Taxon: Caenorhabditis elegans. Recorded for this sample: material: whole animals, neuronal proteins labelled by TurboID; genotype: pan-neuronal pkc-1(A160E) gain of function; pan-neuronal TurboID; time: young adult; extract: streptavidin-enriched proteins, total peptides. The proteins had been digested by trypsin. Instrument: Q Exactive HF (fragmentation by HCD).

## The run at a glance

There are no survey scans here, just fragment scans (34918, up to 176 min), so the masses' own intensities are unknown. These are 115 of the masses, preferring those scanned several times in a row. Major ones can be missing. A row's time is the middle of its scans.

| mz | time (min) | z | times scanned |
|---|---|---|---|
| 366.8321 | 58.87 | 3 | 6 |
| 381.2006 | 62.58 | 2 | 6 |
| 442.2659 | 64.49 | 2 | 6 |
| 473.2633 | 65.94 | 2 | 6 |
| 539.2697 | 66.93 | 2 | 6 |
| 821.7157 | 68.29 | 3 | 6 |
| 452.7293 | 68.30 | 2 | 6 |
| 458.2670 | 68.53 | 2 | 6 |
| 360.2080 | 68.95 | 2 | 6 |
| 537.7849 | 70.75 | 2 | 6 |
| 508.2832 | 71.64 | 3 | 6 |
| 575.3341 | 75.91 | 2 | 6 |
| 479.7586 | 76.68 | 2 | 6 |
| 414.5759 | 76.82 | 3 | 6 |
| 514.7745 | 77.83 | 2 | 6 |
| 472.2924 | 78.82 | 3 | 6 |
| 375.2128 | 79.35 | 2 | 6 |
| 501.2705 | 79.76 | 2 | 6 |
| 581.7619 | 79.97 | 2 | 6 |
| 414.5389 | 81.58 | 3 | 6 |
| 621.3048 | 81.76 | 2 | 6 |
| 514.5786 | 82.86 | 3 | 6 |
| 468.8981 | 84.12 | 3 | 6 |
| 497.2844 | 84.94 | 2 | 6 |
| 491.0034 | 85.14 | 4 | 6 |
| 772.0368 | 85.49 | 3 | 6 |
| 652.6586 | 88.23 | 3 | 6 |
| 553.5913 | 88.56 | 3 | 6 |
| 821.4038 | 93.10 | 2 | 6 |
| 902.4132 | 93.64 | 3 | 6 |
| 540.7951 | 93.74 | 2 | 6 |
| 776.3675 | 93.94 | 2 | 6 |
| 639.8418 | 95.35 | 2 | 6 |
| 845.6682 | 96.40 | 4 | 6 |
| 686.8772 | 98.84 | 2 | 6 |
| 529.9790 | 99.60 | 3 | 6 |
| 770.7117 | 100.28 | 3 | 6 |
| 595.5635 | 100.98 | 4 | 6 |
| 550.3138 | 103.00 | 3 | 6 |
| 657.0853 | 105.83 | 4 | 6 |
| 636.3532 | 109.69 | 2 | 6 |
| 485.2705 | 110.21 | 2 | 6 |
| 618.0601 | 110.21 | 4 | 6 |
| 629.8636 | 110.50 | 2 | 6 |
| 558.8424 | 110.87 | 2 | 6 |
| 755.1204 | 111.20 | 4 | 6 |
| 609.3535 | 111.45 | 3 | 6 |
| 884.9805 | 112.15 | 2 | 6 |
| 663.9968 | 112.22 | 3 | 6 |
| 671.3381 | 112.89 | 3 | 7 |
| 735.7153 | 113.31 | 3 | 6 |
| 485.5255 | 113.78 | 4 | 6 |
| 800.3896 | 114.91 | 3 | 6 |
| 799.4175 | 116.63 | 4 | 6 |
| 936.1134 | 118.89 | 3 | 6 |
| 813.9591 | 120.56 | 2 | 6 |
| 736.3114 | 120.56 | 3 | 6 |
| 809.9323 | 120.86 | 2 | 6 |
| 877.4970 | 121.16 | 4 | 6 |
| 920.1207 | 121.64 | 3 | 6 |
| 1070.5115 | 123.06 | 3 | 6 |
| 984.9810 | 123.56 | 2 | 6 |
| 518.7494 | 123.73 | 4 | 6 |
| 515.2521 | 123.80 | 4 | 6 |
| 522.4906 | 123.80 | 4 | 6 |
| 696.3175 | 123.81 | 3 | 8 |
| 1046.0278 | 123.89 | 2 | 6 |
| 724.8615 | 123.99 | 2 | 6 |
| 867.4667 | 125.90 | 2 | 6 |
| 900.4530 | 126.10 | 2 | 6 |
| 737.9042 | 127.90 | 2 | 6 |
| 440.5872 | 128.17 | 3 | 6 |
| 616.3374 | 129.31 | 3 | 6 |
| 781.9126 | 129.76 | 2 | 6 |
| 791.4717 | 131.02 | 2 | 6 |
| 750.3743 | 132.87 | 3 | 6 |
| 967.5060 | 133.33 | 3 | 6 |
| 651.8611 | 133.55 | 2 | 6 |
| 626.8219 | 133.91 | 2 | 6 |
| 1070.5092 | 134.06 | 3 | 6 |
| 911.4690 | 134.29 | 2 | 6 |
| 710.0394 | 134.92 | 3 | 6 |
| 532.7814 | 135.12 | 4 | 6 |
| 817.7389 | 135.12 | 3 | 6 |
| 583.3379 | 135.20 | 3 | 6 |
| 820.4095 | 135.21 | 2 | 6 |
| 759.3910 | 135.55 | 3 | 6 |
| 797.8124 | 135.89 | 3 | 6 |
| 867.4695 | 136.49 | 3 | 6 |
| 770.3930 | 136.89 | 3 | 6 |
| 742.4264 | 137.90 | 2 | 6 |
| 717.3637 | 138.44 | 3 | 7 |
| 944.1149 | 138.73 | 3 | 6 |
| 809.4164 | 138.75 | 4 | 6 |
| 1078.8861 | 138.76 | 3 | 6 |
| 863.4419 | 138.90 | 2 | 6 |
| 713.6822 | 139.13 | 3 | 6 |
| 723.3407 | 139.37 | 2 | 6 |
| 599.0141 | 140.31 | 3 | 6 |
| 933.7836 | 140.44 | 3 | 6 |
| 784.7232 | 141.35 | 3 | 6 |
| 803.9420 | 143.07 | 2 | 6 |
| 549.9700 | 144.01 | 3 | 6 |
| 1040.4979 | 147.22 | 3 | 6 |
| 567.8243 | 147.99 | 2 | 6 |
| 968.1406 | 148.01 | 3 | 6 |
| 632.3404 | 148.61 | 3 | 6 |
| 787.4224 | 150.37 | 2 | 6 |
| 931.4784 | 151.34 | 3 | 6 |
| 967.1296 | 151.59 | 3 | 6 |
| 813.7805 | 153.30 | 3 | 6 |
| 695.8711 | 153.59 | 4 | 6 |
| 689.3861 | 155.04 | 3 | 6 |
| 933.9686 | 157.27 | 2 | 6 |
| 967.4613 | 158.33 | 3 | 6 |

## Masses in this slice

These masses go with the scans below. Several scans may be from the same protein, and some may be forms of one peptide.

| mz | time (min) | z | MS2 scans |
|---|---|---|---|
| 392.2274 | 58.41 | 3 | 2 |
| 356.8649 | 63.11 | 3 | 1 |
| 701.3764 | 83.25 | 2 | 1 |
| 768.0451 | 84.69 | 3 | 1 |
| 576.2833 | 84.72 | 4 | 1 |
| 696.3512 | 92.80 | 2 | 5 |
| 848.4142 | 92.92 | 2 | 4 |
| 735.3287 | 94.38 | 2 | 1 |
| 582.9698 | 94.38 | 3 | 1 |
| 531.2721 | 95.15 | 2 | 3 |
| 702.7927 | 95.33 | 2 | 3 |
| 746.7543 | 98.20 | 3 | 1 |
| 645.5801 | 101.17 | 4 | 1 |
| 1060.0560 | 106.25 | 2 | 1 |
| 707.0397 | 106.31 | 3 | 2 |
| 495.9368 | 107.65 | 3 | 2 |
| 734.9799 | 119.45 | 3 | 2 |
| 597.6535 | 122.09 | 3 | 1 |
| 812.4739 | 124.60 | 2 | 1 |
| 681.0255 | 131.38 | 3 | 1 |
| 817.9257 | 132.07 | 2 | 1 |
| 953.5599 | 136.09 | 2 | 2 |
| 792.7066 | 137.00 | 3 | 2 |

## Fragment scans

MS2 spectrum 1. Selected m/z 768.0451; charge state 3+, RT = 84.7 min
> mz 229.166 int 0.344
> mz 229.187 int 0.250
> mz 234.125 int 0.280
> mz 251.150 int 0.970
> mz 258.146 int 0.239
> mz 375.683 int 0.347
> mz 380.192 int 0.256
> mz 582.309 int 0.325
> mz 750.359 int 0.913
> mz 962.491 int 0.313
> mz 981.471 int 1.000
Fragment ions:
mz,ion
981.471,y8
251.150,b2 +LH
380.192,b3 +E
750.359,b6 +NQQ
375.683,b6^2+
962.491,b8 +IV
258.146,y2-18
Peptide candidates:
- LHENQQIVIDMPEHNVEEK: 90%

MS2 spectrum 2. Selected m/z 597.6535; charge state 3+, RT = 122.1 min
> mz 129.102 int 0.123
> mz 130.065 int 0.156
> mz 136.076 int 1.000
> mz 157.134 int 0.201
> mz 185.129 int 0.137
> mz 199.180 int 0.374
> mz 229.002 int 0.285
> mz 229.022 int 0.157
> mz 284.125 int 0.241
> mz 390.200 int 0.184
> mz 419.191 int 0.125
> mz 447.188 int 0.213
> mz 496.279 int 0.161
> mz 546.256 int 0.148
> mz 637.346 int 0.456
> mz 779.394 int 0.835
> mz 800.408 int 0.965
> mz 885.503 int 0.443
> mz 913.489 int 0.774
Fragment ions:
mz,ion
496.279,y4
779.394,y7 +PAD
390.200,y7^2+
637.346,b5
800.408,b6 +Y
913.489,b7 +L
129.102,y1-18
885.503,a7
284.125,int(PAD)
447.188,int(PADY)
546.256,int(PADYV)
136.076,immonium Y
Peptide candidates:
- RYIFGYLVPADYVSK: 90%

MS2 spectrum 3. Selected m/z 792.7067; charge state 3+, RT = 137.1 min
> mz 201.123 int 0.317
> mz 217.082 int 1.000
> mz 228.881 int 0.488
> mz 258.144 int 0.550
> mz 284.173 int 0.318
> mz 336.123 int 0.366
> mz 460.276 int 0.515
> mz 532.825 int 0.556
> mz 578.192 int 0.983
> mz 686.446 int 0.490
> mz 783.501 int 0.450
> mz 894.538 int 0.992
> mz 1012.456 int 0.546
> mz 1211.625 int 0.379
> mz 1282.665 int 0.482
Fragment ions:
mz,ion
284.173,y2 +HK
1211.625,y10
1282.665,y11 +A
217.082,b2 +TD
Peptide candidates:
- TDSSAELMQMADQTEIDLLHK: 60%

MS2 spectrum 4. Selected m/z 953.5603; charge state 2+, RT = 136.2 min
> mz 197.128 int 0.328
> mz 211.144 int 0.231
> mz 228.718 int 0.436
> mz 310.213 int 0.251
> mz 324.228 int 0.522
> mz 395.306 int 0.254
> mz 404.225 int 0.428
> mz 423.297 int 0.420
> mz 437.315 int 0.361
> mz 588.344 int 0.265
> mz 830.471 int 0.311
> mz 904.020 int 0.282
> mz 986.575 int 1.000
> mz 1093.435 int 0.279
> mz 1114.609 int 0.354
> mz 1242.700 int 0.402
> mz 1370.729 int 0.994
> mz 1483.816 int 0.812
Fragment ions:
mz,ion
404.225,y3 +TQR
588.344,y5 +AI
830.471,y7 +LE
986.575,y9 +GV
1114.609,y10 +Q
1242.700,y11 +Q
1370.729,y12 +Q
1483.816,y13 +L
904.020,y16^2+ +PLL
197.128,b2 +VP
310.213,b3 +L
423.297,b4 +L
211.144,int(PL)
324.228,int(PLL)
Peptide candidates:
- VPLLLQQQGVLEAITQR: 99%

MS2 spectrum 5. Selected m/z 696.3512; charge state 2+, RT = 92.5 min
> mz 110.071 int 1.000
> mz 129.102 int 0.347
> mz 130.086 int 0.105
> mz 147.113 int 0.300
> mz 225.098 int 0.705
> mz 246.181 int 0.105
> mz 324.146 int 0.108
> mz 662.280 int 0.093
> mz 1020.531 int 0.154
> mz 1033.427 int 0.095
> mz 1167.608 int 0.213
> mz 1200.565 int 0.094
Fragment ions:
mz,ion
147.113,y1 +K
246.181,y2 +V
1020.531,y9
1167.608,y10 +F
225.098,b2 +HS
1033.427,b9
129.102,y1-18
130.086,y1-17
662.280,int(PTNSFD)
110.071,immonium H
Peptide candidates:
- HSFPTNSFDIVK: 90%

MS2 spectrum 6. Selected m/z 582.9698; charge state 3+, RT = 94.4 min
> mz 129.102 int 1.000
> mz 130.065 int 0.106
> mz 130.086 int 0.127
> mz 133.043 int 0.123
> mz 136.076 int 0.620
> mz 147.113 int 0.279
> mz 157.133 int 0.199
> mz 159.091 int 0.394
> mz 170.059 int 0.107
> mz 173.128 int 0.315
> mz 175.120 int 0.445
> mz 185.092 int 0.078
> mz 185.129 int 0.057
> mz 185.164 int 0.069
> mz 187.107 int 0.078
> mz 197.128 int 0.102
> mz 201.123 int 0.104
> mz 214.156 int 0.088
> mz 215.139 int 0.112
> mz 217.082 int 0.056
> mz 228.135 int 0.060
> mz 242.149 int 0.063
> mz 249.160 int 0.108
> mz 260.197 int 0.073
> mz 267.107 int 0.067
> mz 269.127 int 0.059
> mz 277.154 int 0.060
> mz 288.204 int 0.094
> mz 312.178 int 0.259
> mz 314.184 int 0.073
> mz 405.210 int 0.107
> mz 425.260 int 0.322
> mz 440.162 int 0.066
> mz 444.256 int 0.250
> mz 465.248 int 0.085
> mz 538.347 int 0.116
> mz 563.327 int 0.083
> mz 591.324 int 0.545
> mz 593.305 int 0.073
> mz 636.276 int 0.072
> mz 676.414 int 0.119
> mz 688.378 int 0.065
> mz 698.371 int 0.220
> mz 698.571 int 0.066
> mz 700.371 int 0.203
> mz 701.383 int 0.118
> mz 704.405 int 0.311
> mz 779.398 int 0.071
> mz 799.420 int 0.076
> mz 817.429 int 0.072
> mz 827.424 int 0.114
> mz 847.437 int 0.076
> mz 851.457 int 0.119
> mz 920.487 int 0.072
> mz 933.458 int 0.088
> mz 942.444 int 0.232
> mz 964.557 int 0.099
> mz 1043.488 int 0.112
Fragment ions:
mz,ion
175.120,y1 +R
312.178,y2 +H
425.260,y3 +L
538.347,y4 +I
698.371,y5 +C(cam)
827.424,y6 +E
942.444,y7 +D
1043.488,y8 +T
444.256,b4
591.324,b5 +F
704.405,b6 +L
920.487,b8 +TD
405.210,y6-18^2+
563.327,a5
676.414,a6
133.043,immonium C(cam)
Peptide candidates:
- RSTVFLTDEC(cam)ILHR: 99%

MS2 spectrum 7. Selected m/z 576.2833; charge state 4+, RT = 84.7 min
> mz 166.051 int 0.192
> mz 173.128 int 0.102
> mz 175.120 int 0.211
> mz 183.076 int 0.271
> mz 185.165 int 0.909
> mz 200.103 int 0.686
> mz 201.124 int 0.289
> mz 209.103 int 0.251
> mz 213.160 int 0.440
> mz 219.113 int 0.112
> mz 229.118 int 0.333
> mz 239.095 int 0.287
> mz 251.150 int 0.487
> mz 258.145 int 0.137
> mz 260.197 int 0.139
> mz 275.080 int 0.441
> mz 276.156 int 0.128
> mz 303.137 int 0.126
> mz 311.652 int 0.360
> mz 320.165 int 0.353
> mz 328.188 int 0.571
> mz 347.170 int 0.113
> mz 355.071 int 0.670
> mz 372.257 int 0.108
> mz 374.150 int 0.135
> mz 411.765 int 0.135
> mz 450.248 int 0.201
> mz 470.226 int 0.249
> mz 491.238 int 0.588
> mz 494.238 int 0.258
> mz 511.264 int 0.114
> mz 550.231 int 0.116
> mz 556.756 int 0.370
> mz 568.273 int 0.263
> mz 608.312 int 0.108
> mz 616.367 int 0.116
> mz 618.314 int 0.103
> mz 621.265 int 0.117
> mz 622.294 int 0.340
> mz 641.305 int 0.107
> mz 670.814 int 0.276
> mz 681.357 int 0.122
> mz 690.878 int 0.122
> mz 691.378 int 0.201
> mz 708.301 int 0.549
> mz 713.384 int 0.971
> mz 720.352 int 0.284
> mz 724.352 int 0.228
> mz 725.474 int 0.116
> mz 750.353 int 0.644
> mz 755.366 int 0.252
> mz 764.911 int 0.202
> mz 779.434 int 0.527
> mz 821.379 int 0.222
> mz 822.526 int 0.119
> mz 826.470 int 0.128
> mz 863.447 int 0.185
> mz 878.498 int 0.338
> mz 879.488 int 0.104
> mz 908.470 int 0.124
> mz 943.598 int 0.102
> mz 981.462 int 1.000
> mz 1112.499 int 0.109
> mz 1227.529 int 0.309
The same neutral mass as scan 1, in a different charge state and at about the same time. Recurring here: that scan's b2, b6 and y8.
Fragment ions:
mz,ion
276.156,y2 +EK
618.314,y5 +NVE
755.366,y6 +H
981.462,y8 +PE
491.238,y8^2+
1112.499,y9 +M
556.756,y9^2+
1227.529,y10 +D
670.814,y11^2+ +I
720.352,y12^2+ +V
251.150,b2 +LH
494.238,b4 +EN
622.294,b5 +Q
311.652,b5^2+
750.353,b6 +Q
863.447,b7 +I
258.145,y2-18
303.137,b5-17^2+
328.188,int(VID)
Peptide candidates:
- LHENQQIVIDMPEHNVEEK: 99%

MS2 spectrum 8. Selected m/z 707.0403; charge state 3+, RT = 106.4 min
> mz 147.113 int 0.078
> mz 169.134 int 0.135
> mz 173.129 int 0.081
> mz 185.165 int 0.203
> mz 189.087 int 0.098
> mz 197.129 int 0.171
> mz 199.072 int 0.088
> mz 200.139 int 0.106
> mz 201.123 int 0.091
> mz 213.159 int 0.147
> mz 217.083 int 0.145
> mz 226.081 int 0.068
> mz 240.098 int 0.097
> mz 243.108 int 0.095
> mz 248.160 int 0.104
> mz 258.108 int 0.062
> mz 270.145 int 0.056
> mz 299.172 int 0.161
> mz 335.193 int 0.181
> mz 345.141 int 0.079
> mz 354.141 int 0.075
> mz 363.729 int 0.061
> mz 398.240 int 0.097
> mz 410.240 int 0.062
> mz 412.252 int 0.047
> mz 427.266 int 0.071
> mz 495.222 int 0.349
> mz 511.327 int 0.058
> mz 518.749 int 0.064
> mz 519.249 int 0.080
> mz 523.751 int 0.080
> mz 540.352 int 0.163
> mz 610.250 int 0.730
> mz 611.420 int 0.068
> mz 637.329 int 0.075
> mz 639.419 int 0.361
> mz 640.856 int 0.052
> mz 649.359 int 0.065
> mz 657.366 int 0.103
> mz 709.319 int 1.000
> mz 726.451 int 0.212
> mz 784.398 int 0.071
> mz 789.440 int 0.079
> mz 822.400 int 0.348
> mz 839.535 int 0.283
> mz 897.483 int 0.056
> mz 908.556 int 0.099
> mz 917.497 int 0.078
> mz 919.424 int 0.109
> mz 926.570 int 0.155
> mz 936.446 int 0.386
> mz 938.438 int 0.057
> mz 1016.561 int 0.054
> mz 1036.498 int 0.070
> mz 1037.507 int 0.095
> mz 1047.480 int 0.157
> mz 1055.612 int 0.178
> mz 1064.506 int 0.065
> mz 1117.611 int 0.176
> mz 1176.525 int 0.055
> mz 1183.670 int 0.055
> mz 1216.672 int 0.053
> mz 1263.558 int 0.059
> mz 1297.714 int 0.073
Fragment ions:
mz,ion
147.113,y1 +K
248.160,y2 +T
335.193,y3 +S
495.222,y4 +C(cam)
610.250,y5 +D
709.319,y6 +V
822.400,y7 +L
936.446,y8 +N
1064.506,y9 +Q
427.266,b4
540.352,b5 +L
639.419,b6 +V
726.451,b7 +S
363.729,b7^2+
839.535,b8 +L
926.570,b9 +S
1055.612,b10 +E
1183.670,b11 +Q
1297.714,b12 +N
649.359,b12^2+
919.424,y8-17
1047.480,y9-17
523.751,y9-18^2+
1176.525,y10-17
1263.558,y11-17
410.240,b4-17
908.556,b9-18
611.420,a6
173.129,int(SL-28)
185.165,int(LV-28)
189.087,int(ST)
199.072,int(SE-18)
201.123,int(SL)
213.159,int(LV)
217.083,int(SE)
240.098,int(EQ-18)
243.108,int(QN)
258.108,int(EQ)
299.172,int(LGQ)
345.141,int(SEQ)
398.240,int(GQLV)
412.252,int(LGQL)
Peptide candidates:
- KLGQLVSLSEQNLVDC(cam)STK: 99%

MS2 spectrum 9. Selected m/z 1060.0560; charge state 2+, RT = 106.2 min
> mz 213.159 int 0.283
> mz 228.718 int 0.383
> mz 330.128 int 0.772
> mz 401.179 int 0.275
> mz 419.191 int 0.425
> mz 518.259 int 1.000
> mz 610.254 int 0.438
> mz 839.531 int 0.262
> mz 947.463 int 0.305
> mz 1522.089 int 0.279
Fragment ions:
mz,ion
610.254,y5
839.531,b8
Peptide candidates:
- KLGQLVSLSEQNLVDC(cam)STK: 60%

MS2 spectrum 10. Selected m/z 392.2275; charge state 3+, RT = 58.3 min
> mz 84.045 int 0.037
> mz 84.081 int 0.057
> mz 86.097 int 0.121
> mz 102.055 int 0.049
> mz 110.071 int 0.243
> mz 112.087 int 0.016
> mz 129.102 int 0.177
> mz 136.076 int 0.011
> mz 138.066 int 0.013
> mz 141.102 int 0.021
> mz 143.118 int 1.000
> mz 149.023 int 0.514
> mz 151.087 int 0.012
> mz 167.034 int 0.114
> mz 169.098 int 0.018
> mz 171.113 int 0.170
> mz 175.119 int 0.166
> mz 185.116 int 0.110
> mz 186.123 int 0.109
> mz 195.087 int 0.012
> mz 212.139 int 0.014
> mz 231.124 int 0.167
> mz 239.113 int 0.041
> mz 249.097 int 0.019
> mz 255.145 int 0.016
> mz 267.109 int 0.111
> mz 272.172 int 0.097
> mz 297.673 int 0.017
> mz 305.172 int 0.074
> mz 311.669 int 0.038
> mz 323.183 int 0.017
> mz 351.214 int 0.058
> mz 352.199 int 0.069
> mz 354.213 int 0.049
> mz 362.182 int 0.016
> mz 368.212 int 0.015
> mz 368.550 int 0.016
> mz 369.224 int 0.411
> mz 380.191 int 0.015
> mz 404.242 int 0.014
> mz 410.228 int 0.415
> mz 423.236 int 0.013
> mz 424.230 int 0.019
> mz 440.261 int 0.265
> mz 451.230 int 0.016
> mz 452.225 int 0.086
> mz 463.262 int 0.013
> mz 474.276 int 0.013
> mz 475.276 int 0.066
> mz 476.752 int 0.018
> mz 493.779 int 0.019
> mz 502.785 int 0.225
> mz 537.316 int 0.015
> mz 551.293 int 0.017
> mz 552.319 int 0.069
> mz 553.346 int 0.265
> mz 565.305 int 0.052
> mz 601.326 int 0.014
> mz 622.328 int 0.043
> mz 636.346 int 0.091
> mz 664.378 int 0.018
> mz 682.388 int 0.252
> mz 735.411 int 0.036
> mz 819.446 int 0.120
Fragment ions:
mz,ion
175.119,y1 +R
272.172,y2 +P
369.224,y3 +P
185.116,y3^2+
440.261,y4 +A
553.346,y5 +L
682.388,y6 +E
819.446,y7 +H
410.228,y7^2+
474.276,y8^2+ +K
502.785,y9^2+ +G
552.319,y10^2+ +V
368.550,y10^3+
171.113,b2 +AV
622.328,b6
311.669,b6^2+
735.411,b7 +L
368.212,b7^2+
255.145,y2-17
351.214,y3-18
352.199,y3-17
423.236,y4-17
664.378,y6-18
493.779,y9-18^2+
475.276,b5-18
143.118,a2
141.102,int(AP-28)
169.098,int(AP)
186.123,int(GK)
239.113,int(HE-28)
249.097,int(HE-18)
267.109,int(HE)
323.183,int(GKH)
362.182,int(HEL-18)
380.191,int(HEL)
451.230,int(HELA)
452.225,int(GKHE)
84.045,immonium E-18
84.081,immonium K-17
86.097,immonium L/I
102.055,immonium E
110.071,immonium H
112.087,immonium R-17
Peptide candidates:
- AVGKHELAPPR: 99%

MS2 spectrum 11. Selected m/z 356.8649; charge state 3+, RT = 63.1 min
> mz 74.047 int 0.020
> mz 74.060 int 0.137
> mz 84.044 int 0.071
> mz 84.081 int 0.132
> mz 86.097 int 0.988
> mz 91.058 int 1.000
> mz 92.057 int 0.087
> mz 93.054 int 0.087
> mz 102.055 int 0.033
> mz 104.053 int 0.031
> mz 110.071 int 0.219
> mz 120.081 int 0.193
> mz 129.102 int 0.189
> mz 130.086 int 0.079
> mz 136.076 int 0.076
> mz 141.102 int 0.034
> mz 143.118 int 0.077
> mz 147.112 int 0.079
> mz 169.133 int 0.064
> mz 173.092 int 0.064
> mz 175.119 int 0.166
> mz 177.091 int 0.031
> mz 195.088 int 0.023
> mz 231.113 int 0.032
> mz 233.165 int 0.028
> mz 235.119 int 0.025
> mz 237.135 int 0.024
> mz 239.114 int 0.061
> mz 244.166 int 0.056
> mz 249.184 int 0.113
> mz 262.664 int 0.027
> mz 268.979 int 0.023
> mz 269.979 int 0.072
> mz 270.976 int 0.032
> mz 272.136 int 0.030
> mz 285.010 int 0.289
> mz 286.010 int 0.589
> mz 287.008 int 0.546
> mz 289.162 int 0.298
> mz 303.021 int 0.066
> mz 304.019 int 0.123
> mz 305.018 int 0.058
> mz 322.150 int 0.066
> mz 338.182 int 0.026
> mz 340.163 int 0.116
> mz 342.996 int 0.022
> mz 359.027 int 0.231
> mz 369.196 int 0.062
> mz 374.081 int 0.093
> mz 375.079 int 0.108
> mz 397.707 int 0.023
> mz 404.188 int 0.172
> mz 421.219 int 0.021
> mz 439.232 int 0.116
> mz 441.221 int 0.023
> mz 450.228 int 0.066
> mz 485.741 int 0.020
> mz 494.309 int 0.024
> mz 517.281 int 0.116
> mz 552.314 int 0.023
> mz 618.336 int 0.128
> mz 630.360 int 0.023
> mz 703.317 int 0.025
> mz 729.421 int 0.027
Fragment ions:
mz,ion
175.119,y1 +R
289.162,y2 +N
404.188,y3 +D
517.281,y4 +I
630.360,y5 +L
729.421,y6 +V
340.163,b3 +TTH
439.232,b4 +V
552.314,b5 +L
272.136,y2-17
322.150,b3-18
421.219,b4-18
74.060,a1
338.182,int(THV)
86.097,immonium L/I
110.071,immonium H
Peptide candidates:
- TTHVLIDNR: 99%

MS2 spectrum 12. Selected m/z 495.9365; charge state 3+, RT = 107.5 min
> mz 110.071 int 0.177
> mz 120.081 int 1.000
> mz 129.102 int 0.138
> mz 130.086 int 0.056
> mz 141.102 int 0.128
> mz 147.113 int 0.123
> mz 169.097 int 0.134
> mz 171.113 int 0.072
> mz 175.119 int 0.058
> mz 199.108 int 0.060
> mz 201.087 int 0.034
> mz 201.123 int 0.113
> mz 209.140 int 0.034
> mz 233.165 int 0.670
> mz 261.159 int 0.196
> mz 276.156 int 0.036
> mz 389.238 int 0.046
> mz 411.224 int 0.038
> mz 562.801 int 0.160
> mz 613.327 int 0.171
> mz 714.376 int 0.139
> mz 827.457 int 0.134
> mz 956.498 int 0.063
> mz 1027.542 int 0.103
Fragment ions:
mz,ion
147.113,y1 +K
276.156,y2 +E
389.238,y3 +L
613.327,y5 +SH
714.376,y6 +T
827.457,y7 +L
956.498,y8 +E
1027.542,y9 +A
562.801,y10^2+ +P
261.159,b2 +FI
129.102,y1-18
130.086,y1-17
233.165,a2
141.102,int(PA-28)
169.097,int(PA)
171.113,int(TP-28)
199.108,int(TP)
201.087,int(AE)
411.224,int(PAEL)
110.071,immonium H
120.081,immonium F
Peptide candidates:
- FITPAELTSHLEK: 99%

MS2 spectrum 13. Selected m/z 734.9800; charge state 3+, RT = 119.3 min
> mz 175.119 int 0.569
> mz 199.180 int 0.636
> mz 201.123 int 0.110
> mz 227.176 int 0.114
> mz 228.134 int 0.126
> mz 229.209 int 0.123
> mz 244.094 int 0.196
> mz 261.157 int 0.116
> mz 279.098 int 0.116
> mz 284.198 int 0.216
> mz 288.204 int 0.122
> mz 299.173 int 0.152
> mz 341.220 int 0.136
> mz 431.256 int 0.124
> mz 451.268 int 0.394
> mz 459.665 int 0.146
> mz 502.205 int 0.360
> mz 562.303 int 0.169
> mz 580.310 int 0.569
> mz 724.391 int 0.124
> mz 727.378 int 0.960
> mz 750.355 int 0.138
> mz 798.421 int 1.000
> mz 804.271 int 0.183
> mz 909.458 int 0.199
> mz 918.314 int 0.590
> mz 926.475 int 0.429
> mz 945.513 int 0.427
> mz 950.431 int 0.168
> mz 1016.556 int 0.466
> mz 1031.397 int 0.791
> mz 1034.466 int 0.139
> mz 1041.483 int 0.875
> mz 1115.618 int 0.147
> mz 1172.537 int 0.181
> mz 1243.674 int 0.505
Fragment ions:
mz,ion
175.119,y1 +R
288.204,y2 +I
451.268,y3 +Y
580.310,y4 +E
727.378,y5 +F
798.421,y6 +A
926.475,y7 +Q
1041.483,y8 +D
1172.537,y9 +M
804.271,b7
918.314,b9 +GG
459.665,b9^2+
1031.397,b10 +L
562.303,y4-18
909.458,y7-17
228.134,int(GGL)
244.094,int(DQ)
Peptide candidates:
- YGNHGC(cam)N(deam)GGLMDQAFEYIR: 85%
- YGN(deam)HGC(cam)NGGLMDQAFEYIR: 15%
These differ only in where the modification sits.

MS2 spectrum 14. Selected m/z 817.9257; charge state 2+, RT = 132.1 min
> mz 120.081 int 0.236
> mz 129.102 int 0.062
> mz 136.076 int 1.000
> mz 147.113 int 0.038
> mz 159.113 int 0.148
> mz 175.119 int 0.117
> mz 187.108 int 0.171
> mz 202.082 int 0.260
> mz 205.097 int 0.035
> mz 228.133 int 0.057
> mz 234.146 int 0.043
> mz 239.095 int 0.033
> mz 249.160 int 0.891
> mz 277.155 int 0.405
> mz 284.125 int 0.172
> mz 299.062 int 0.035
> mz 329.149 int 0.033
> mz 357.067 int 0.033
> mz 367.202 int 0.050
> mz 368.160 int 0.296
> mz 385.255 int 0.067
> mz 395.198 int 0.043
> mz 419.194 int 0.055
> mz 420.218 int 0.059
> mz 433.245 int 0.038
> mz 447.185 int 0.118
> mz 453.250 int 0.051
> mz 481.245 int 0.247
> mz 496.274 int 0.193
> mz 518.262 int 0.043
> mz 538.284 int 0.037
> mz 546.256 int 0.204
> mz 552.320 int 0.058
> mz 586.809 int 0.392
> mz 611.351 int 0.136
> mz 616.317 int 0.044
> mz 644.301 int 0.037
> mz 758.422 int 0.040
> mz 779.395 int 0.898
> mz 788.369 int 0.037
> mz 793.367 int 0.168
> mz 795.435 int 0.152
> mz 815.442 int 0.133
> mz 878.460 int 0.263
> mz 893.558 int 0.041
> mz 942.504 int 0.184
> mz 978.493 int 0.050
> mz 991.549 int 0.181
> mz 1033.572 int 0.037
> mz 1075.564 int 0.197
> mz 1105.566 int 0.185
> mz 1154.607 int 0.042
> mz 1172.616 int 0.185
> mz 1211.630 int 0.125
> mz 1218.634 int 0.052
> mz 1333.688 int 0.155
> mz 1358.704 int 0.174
Relative to scan 2, this peptide measures about 156.10 Da lighter. The peaks in common include that scan's y4 and y7. Shifted by that mass: that scan's b5 to 481.245 (b4 here), b6 to 644.301 (b5 here).
Fragment ions:
mz,ion
147.113,y1 +K
234.146,y2 +S
496.274,y4 +YV
779.395,y7 +PAD
878.460,y8 +V
991.549,y9 +L
1154.607,y10 +Y
1211.630,y11 +G
1358.704,y12 +F
277.155,b2 +YI
481.245,b4 +FG
644.301,b5 +Y
129.102,y1-18
249.160,a2
453.250,a4
616.317,a5
205.097,int(FG)
284.125,int(PAD)
368.160,int(FGY)
433.245,int(GYLV)
447.185,int(PADY)
546.256,int(PADYV)
120.081,immonium F
136.076,immonium Y
Peptide candidates:
- YIFGYLVPADYVSK: 99%
Likely co-fragmented peptide: SVVDFM(ox)QGNVGQPPYGFPEPLR, charge 3, m/z 817.40; its peaks: y1 175.119, b2 187.108, y3 385.255, y5 611.351, y6 758.422, y7 815.442, y9 1075.564, y10 1172.616

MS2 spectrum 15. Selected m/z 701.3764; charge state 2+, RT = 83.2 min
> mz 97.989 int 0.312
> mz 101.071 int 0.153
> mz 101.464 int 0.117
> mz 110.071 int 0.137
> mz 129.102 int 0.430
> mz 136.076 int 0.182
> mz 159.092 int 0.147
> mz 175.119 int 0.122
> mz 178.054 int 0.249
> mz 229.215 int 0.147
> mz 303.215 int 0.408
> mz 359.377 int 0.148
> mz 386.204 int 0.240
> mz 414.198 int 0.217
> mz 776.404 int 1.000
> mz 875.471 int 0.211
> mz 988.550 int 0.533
Fragment ions:
mz,ion
175.119,y1 +R
303.215,y2 +K
776.404,y7
875.471,y8 +V
988.550,y9 +I
414.198,b5
386.204,a5
Peptide candidates:
- AADGVIVPGGFDKR: 90%

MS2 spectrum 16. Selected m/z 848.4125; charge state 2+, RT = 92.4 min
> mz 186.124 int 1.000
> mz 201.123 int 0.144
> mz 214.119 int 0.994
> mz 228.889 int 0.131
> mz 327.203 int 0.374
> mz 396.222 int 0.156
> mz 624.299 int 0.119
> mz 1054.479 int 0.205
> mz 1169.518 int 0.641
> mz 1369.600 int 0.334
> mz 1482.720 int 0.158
Fragment ions:
mz,ion
624.299,y5
1054.479,y10
1169.518,y11 +D
1482.720,y14 +LSI
214.119,b2 +NV
327.203,b3 +L
396.222,b4-18
186.124,a2
201.123,int(LS)
Peptide candidates:
- NVLSIDGANSTEFNSK: 90%

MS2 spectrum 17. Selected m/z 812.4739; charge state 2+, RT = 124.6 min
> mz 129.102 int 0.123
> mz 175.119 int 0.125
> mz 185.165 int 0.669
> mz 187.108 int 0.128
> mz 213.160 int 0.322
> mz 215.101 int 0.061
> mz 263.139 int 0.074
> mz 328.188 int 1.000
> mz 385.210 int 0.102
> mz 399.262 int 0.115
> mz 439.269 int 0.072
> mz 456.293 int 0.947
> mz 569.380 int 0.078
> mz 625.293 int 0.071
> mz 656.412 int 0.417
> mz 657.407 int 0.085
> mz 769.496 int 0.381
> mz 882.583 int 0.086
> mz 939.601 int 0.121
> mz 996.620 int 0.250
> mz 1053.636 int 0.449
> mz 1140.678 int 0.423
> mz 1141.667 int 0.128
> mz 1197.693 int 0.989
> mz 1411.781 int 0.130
Fragment ions:
mz,ion
175.119,y1 +R
456.293,y4 +PLA
569.380,y5 +I
656.412,y6 +S
769.496,y7 +L
882.583,y8 +L
939.601,y9 +G
996.620,y10 +G
1053.636,y11 +G
1140.678,y12 +S
1197.693,y13 +G
1411.781,y15 +DV
213.160,b2 +LV
328.188,b3 +D
439.269,y4-17
185.165,a2
187.108,int(VD-28)
215.101,int(VD)
Peptide candidates:
- LVDVGSGGGLLSIPLAR: 99%

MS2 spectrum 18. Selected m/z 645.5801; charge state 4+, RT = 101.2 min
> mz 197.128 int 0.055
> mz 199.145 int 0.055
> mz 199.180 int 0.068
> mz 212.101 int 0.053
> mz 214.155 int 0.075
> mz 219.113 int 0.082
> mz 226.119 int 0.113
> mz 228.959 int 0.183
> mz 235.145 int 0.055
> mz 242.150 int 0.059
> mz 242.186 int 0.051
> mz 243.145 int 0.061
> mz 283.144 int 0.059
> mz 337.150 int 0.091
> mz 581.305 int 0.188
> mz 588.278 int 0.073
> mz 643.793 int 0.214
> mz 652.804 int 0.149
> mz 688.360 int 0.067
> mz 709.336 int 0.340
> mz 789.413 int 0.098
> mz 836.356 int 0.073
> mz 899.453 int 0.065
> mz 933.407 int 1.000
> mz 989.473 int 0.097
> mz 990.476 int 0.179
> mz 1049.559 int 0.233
Fragment ions:
mz,ion
836.356,y7
933.407,y8 +P
588.278,y10^2+ +NK
652.804,y11^2+ +E
709.336,y12^2+ +L
242.186,b2 +LK
1049.559,b9
643.793,y11-18^2+
243.145,int(NK)
Peptide candidates:
- LKITYVDSELLENKPGMEEQSR: 90%

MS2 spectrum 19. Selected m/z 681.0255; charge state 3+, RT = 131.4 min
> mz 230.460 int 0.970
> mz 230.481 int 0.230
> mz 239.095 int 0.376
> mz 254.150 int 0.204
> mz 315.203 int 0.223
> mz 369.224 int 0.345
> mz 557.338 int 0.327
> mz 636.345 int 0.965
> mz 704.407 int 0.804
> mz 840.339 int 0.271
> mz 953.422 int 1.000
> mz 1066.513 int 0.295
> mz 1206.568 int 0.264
Fragment ions:
mz,ion
315.203,y3 +PAK
557.338,y6 +GGK
704.407,y7 +F
840.339,b7
953.422,b8 +L
1066.513,b9 +I
1206.568,b11-18
Peptide candidates:
- (ac)-SEELHSDLIASIFGGKPAK: 90%

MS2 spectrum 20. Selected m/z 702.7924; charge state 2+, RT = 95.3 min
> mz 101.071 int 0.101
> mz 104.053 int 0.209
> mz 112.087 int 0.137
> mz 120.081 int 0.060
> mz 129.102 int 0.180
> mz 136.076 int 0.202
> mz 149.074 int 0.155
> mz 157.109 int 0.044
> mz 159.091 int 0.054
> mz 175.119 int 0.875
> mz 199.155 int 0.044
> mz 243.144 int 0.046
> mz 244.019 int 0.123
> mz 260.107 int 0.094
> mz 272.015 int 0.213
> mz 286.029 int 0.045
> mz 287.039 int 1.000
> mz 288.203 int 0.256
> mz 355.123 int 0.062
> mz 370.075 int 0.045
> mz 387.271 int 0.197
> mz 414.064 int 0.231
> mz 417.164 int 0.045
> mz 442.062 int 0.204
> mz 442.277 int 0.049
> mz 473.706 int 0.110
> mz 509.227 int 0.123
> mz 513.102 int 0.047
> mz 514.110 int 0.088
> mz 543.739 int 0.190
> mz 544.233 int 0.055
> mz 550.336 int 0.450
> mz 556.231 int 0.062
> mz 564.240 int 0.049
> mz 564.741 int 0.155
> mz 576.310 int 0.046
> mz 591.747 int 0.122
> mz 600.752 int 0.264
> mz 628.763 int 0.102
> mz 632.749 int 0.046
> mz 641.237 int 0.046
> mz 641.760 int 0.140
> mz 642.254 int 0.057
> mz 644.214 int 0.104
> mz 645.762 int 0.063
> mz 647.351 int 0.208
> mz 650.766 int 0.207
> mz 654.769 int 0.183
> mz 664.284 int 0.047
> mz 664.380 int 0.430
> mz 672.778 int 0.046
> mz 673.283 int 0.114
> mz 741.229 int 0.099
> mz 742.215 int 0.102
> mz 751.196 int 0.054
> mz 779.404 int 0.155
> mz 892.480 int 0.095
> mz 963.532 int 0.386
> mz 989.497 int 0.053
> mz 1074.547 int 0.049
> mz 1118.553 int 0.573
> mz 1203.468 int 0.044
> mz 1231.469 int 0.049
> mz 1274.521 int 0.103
Fragment ions: nothing assigned
Peptide candidates: unknown

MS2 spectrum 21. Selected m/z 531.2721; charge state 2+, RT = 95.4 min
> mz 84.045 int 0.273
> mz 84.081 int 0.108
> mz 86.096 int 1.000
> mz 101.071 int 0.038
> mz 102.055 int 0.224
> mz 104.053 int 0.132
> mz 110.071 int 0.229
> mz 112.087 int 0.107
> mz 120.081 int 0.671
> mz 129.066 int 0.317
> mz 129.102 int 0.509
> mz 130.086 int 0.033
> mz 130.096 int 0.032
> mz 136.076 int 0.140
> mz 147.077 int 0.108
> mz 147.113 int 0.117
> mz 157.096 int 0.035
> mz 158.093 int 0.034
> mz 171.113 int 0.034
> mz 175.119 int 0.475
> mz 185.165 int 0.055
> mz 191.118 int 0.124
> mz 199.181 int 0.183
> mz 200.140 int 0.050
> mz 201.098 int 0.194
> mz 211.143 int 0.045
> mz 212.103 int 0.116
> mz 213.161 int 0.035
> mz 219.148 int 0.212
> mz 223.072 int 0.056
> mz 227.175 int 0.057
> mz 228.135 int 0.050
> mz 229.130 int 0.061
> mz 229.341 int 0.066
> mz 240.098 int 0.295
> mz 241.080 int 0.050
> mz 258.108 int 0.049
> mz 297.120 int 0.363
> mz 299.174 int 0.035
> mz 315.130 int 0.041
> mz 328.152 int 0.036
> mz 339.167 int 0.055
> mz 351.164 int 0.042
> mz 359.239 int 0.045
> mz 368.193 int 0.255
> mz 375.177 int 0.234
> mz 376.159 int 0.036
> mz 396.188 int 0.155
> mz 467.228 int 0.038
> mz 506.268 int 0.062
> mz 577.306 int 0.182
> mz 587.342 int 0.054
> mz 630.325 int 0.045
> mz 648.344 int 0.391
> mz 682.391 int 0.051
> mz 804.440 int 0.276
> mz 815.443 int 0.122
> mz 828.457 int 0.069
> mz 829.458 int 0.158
Fragment ions: nothing assigned
Peptide candidates: unassigned

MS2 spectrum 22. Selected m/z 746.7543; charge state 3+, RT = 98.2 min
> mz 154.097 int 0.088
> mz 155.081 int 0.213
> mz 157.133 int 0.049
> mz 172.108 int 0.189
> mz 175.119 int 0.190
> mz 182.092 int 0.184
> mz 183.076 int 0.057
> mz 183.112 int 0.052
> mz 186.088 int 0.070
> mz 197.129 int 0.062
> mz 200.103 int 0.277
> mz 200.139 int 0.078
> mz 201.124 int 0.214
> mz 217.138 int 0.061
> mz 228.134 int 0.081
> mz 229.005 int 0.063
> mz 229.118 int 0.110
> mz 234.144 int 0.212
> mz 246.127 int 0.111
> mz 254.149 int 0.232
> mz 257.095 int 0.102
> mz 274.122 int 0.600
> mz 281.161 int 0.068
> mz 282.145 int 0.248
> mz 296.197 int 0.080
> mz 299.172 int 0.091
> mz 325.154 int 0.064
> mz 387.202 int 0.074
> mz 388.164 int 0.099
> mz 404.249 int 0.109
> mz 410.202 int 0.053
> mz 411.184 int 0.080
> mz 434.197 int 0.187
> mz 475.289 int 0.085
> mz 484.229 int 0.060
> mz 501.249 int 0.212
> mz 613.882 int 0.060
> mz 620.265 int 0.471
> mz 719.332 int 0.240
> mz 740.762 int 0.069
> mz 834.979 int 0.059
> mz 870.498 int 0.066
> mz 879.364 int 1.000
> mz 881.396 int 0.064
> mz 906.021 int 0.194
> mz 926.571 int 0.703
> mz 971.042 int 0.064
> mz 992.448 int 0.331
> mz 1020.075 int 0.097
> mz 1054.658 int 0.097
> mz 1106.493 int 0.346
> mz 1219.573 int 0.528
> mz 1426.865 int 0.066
Fragment ions:
mz,ion
234.144,y2 +SK
404.249,y4 +GI
475.289,y5 +A
926.571,y9
1054.658,y10 +K
613.882,y12^2+ +TA
1426.865,y14 +SL
834.979,y16^2+ +NQ
870.498,y17^2+ +A
906.021,y18^2+ +A
1020.075,y20^2+ +VE
200.103,b2 +QA
299.172,b3 +V
182.092,b2-18
183.076,b2-17
281.161,b3-18
282.145,b3-17
410.202,b4-18
411.184,b4-17
881.396,b9-18
172.108,a2
740.762,precursor-18^3+
Peptide candidates:
- QAVEAANQSLTAKPLQIAGISK: 99%
Likely co-fragmented peptide: LC(cam)LNIC(cam)VGESGDR, charge 2, m/z 746.85; its peaks: y1 175.119, b2 274.122, b3 387.202, y4 434.197, b4 501.249, y6 620.265, y7 719.332, y8 879.364, y9 992.448, y10 1106.493, y11 1219.573

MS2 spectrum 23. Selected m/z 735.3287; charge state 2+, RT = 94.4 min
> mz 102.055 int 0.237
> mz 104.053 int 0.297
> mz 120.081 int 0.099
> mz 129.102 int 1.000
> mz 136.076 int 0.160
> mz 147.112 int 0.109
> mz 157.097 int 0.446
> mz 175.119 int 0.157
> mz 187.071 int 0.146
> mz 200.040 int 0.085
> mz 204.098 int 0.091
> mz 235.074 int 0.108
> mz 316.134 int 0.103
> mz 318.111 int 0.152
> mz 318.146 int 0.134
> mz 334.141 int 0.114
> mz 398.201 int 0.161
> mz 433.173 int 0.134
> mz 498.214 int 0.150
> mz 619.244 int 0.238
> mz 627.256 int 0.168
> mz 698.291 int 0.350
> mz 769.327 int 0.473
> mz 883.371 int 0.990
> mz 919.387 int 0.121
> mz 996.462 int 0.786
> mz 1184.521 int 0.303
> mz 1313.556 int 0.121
Fragment ions:
mz,ion
175.119,y1 +R
498.214,y3 +YC(cam)
627.256,y4 +E
698.291,y5 +A
769.327,y6 +A
883.371,y7 +N
996.462,y8 +I
1184.521,y10 +GM
1313.556,y11 +E
157.097,b2 +GV
129.102,a2
187.071,int(EG)
318.111,int(EGM)
102.055,immonium E
104.053,immonium M
136.076,immonium Y
Peptide candidates:
- GVEGMINAAEYC(cam)R: 99%

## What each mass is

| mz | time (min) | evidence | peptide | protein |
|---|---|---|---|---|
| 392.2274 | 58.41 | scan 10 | AVGKHELAPPR | asg-2 (or a close relative) |
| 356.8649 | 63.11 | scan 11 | TTHVLIDNR | Mitochondrial import inner membrane translocase subunit Tim21 (Q9TXR7) |
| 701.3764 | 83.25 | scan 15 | AADGVIVPGGFDKR | ctps-1 |
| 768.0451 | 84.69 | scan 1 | LHENQQIVIDMPEHNVEEK | ctps-1 |
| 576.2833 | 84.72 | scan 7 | LHENQQIVIDMPEHNVEEK | ctps-1 |
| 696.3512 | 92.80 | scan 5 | HSFPTNSFDIVK | trap-2 |
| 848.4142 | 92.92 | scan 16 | NVLSIDGANSTEFNSK | ctps-1 |
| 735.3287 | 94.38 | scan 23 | GVEGMINAAEYC(cam)R | ctps-1 |
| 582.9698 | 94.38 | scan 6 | RSTVFLTDEC(cam)ILHR | ctps-1 |
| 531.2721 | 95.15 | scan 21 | no label | - |
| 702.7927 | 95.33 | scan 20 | no label | - |
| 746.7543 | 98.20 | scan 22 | QAVEAANQSLTAKPLQIAGISK | coq-3 |
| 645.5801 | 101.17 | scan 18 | LKITYVDSELLENKPGMEEQSR | ctps-1 |
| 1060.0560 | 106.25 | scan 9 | KLGQLVSLSEQNLVDC(cam)STK (uncertain) | cpl-1, if the peptide is right |
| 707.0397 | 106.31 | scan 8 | KLGQLVSLSEQNLVDC(cam)STK | cpl-1 |
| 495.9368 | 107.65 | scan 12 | FITPAELTSHLEK | coq-3 |
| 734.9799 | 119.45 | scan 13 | YGNHGC(cam)N(deam)GGLMDQAFEYIR (site uncertain) | cpl-1 |
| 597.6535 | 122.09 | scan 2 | RYIFGYLVPADYVSK | asg-2 |
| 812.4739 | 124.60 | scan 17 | LVDVGSGGGLLSIPLAR | coq-3 |
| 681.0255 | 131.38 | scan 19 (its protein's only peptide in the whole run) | (ac)-SEELHSDLIASIFGGKPAK | ric-8 (rests on one peptide) |
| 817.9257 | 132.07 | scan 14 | YIFGYLVPADYVSK | asg-2 |
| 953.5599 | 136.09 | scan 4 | VPLLLQQQGVLEAITQR | ctps-1 |
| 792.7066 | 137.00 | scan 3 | TDSSAELMQMADQTEIDLLHK (uncertain) | ctps-1, if the peptide is right |

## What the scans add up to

- Scans 1, 4, 6, 7, 15, 16, 18 and 23: 7 peptides of CTP synthase (ctps-1, A0A8S4QD99). These scans cover residues 277-293, 361-382, 390-416, 439-473 and 484-497 of its 690 residues. Scan 3 may belong here too.
- Scans 2, 10 and 14: 3 peptides of Probable ATP synthase subunit g 2, mitochondrial (asg-2, Q18803). These scans cover residues 36-46 and 100-114 of its 131 residues. 1 of the peptides could also come from a close relative.
- Scans 8 and 13: 2 peptides of Cathepsin L-like (cpl-1, O45734). These scans cover residues 160-197 of its 337 residues. Scan 9 may belong here too.
- Scans 12, 17 and 22: 3 peptides of Ubiquinone biosynthesis O-methyltransferase, mitochondrial (coq-3, O18235). These scans cover residues 79-95, 108-129 and 219-231 of its 268 residues.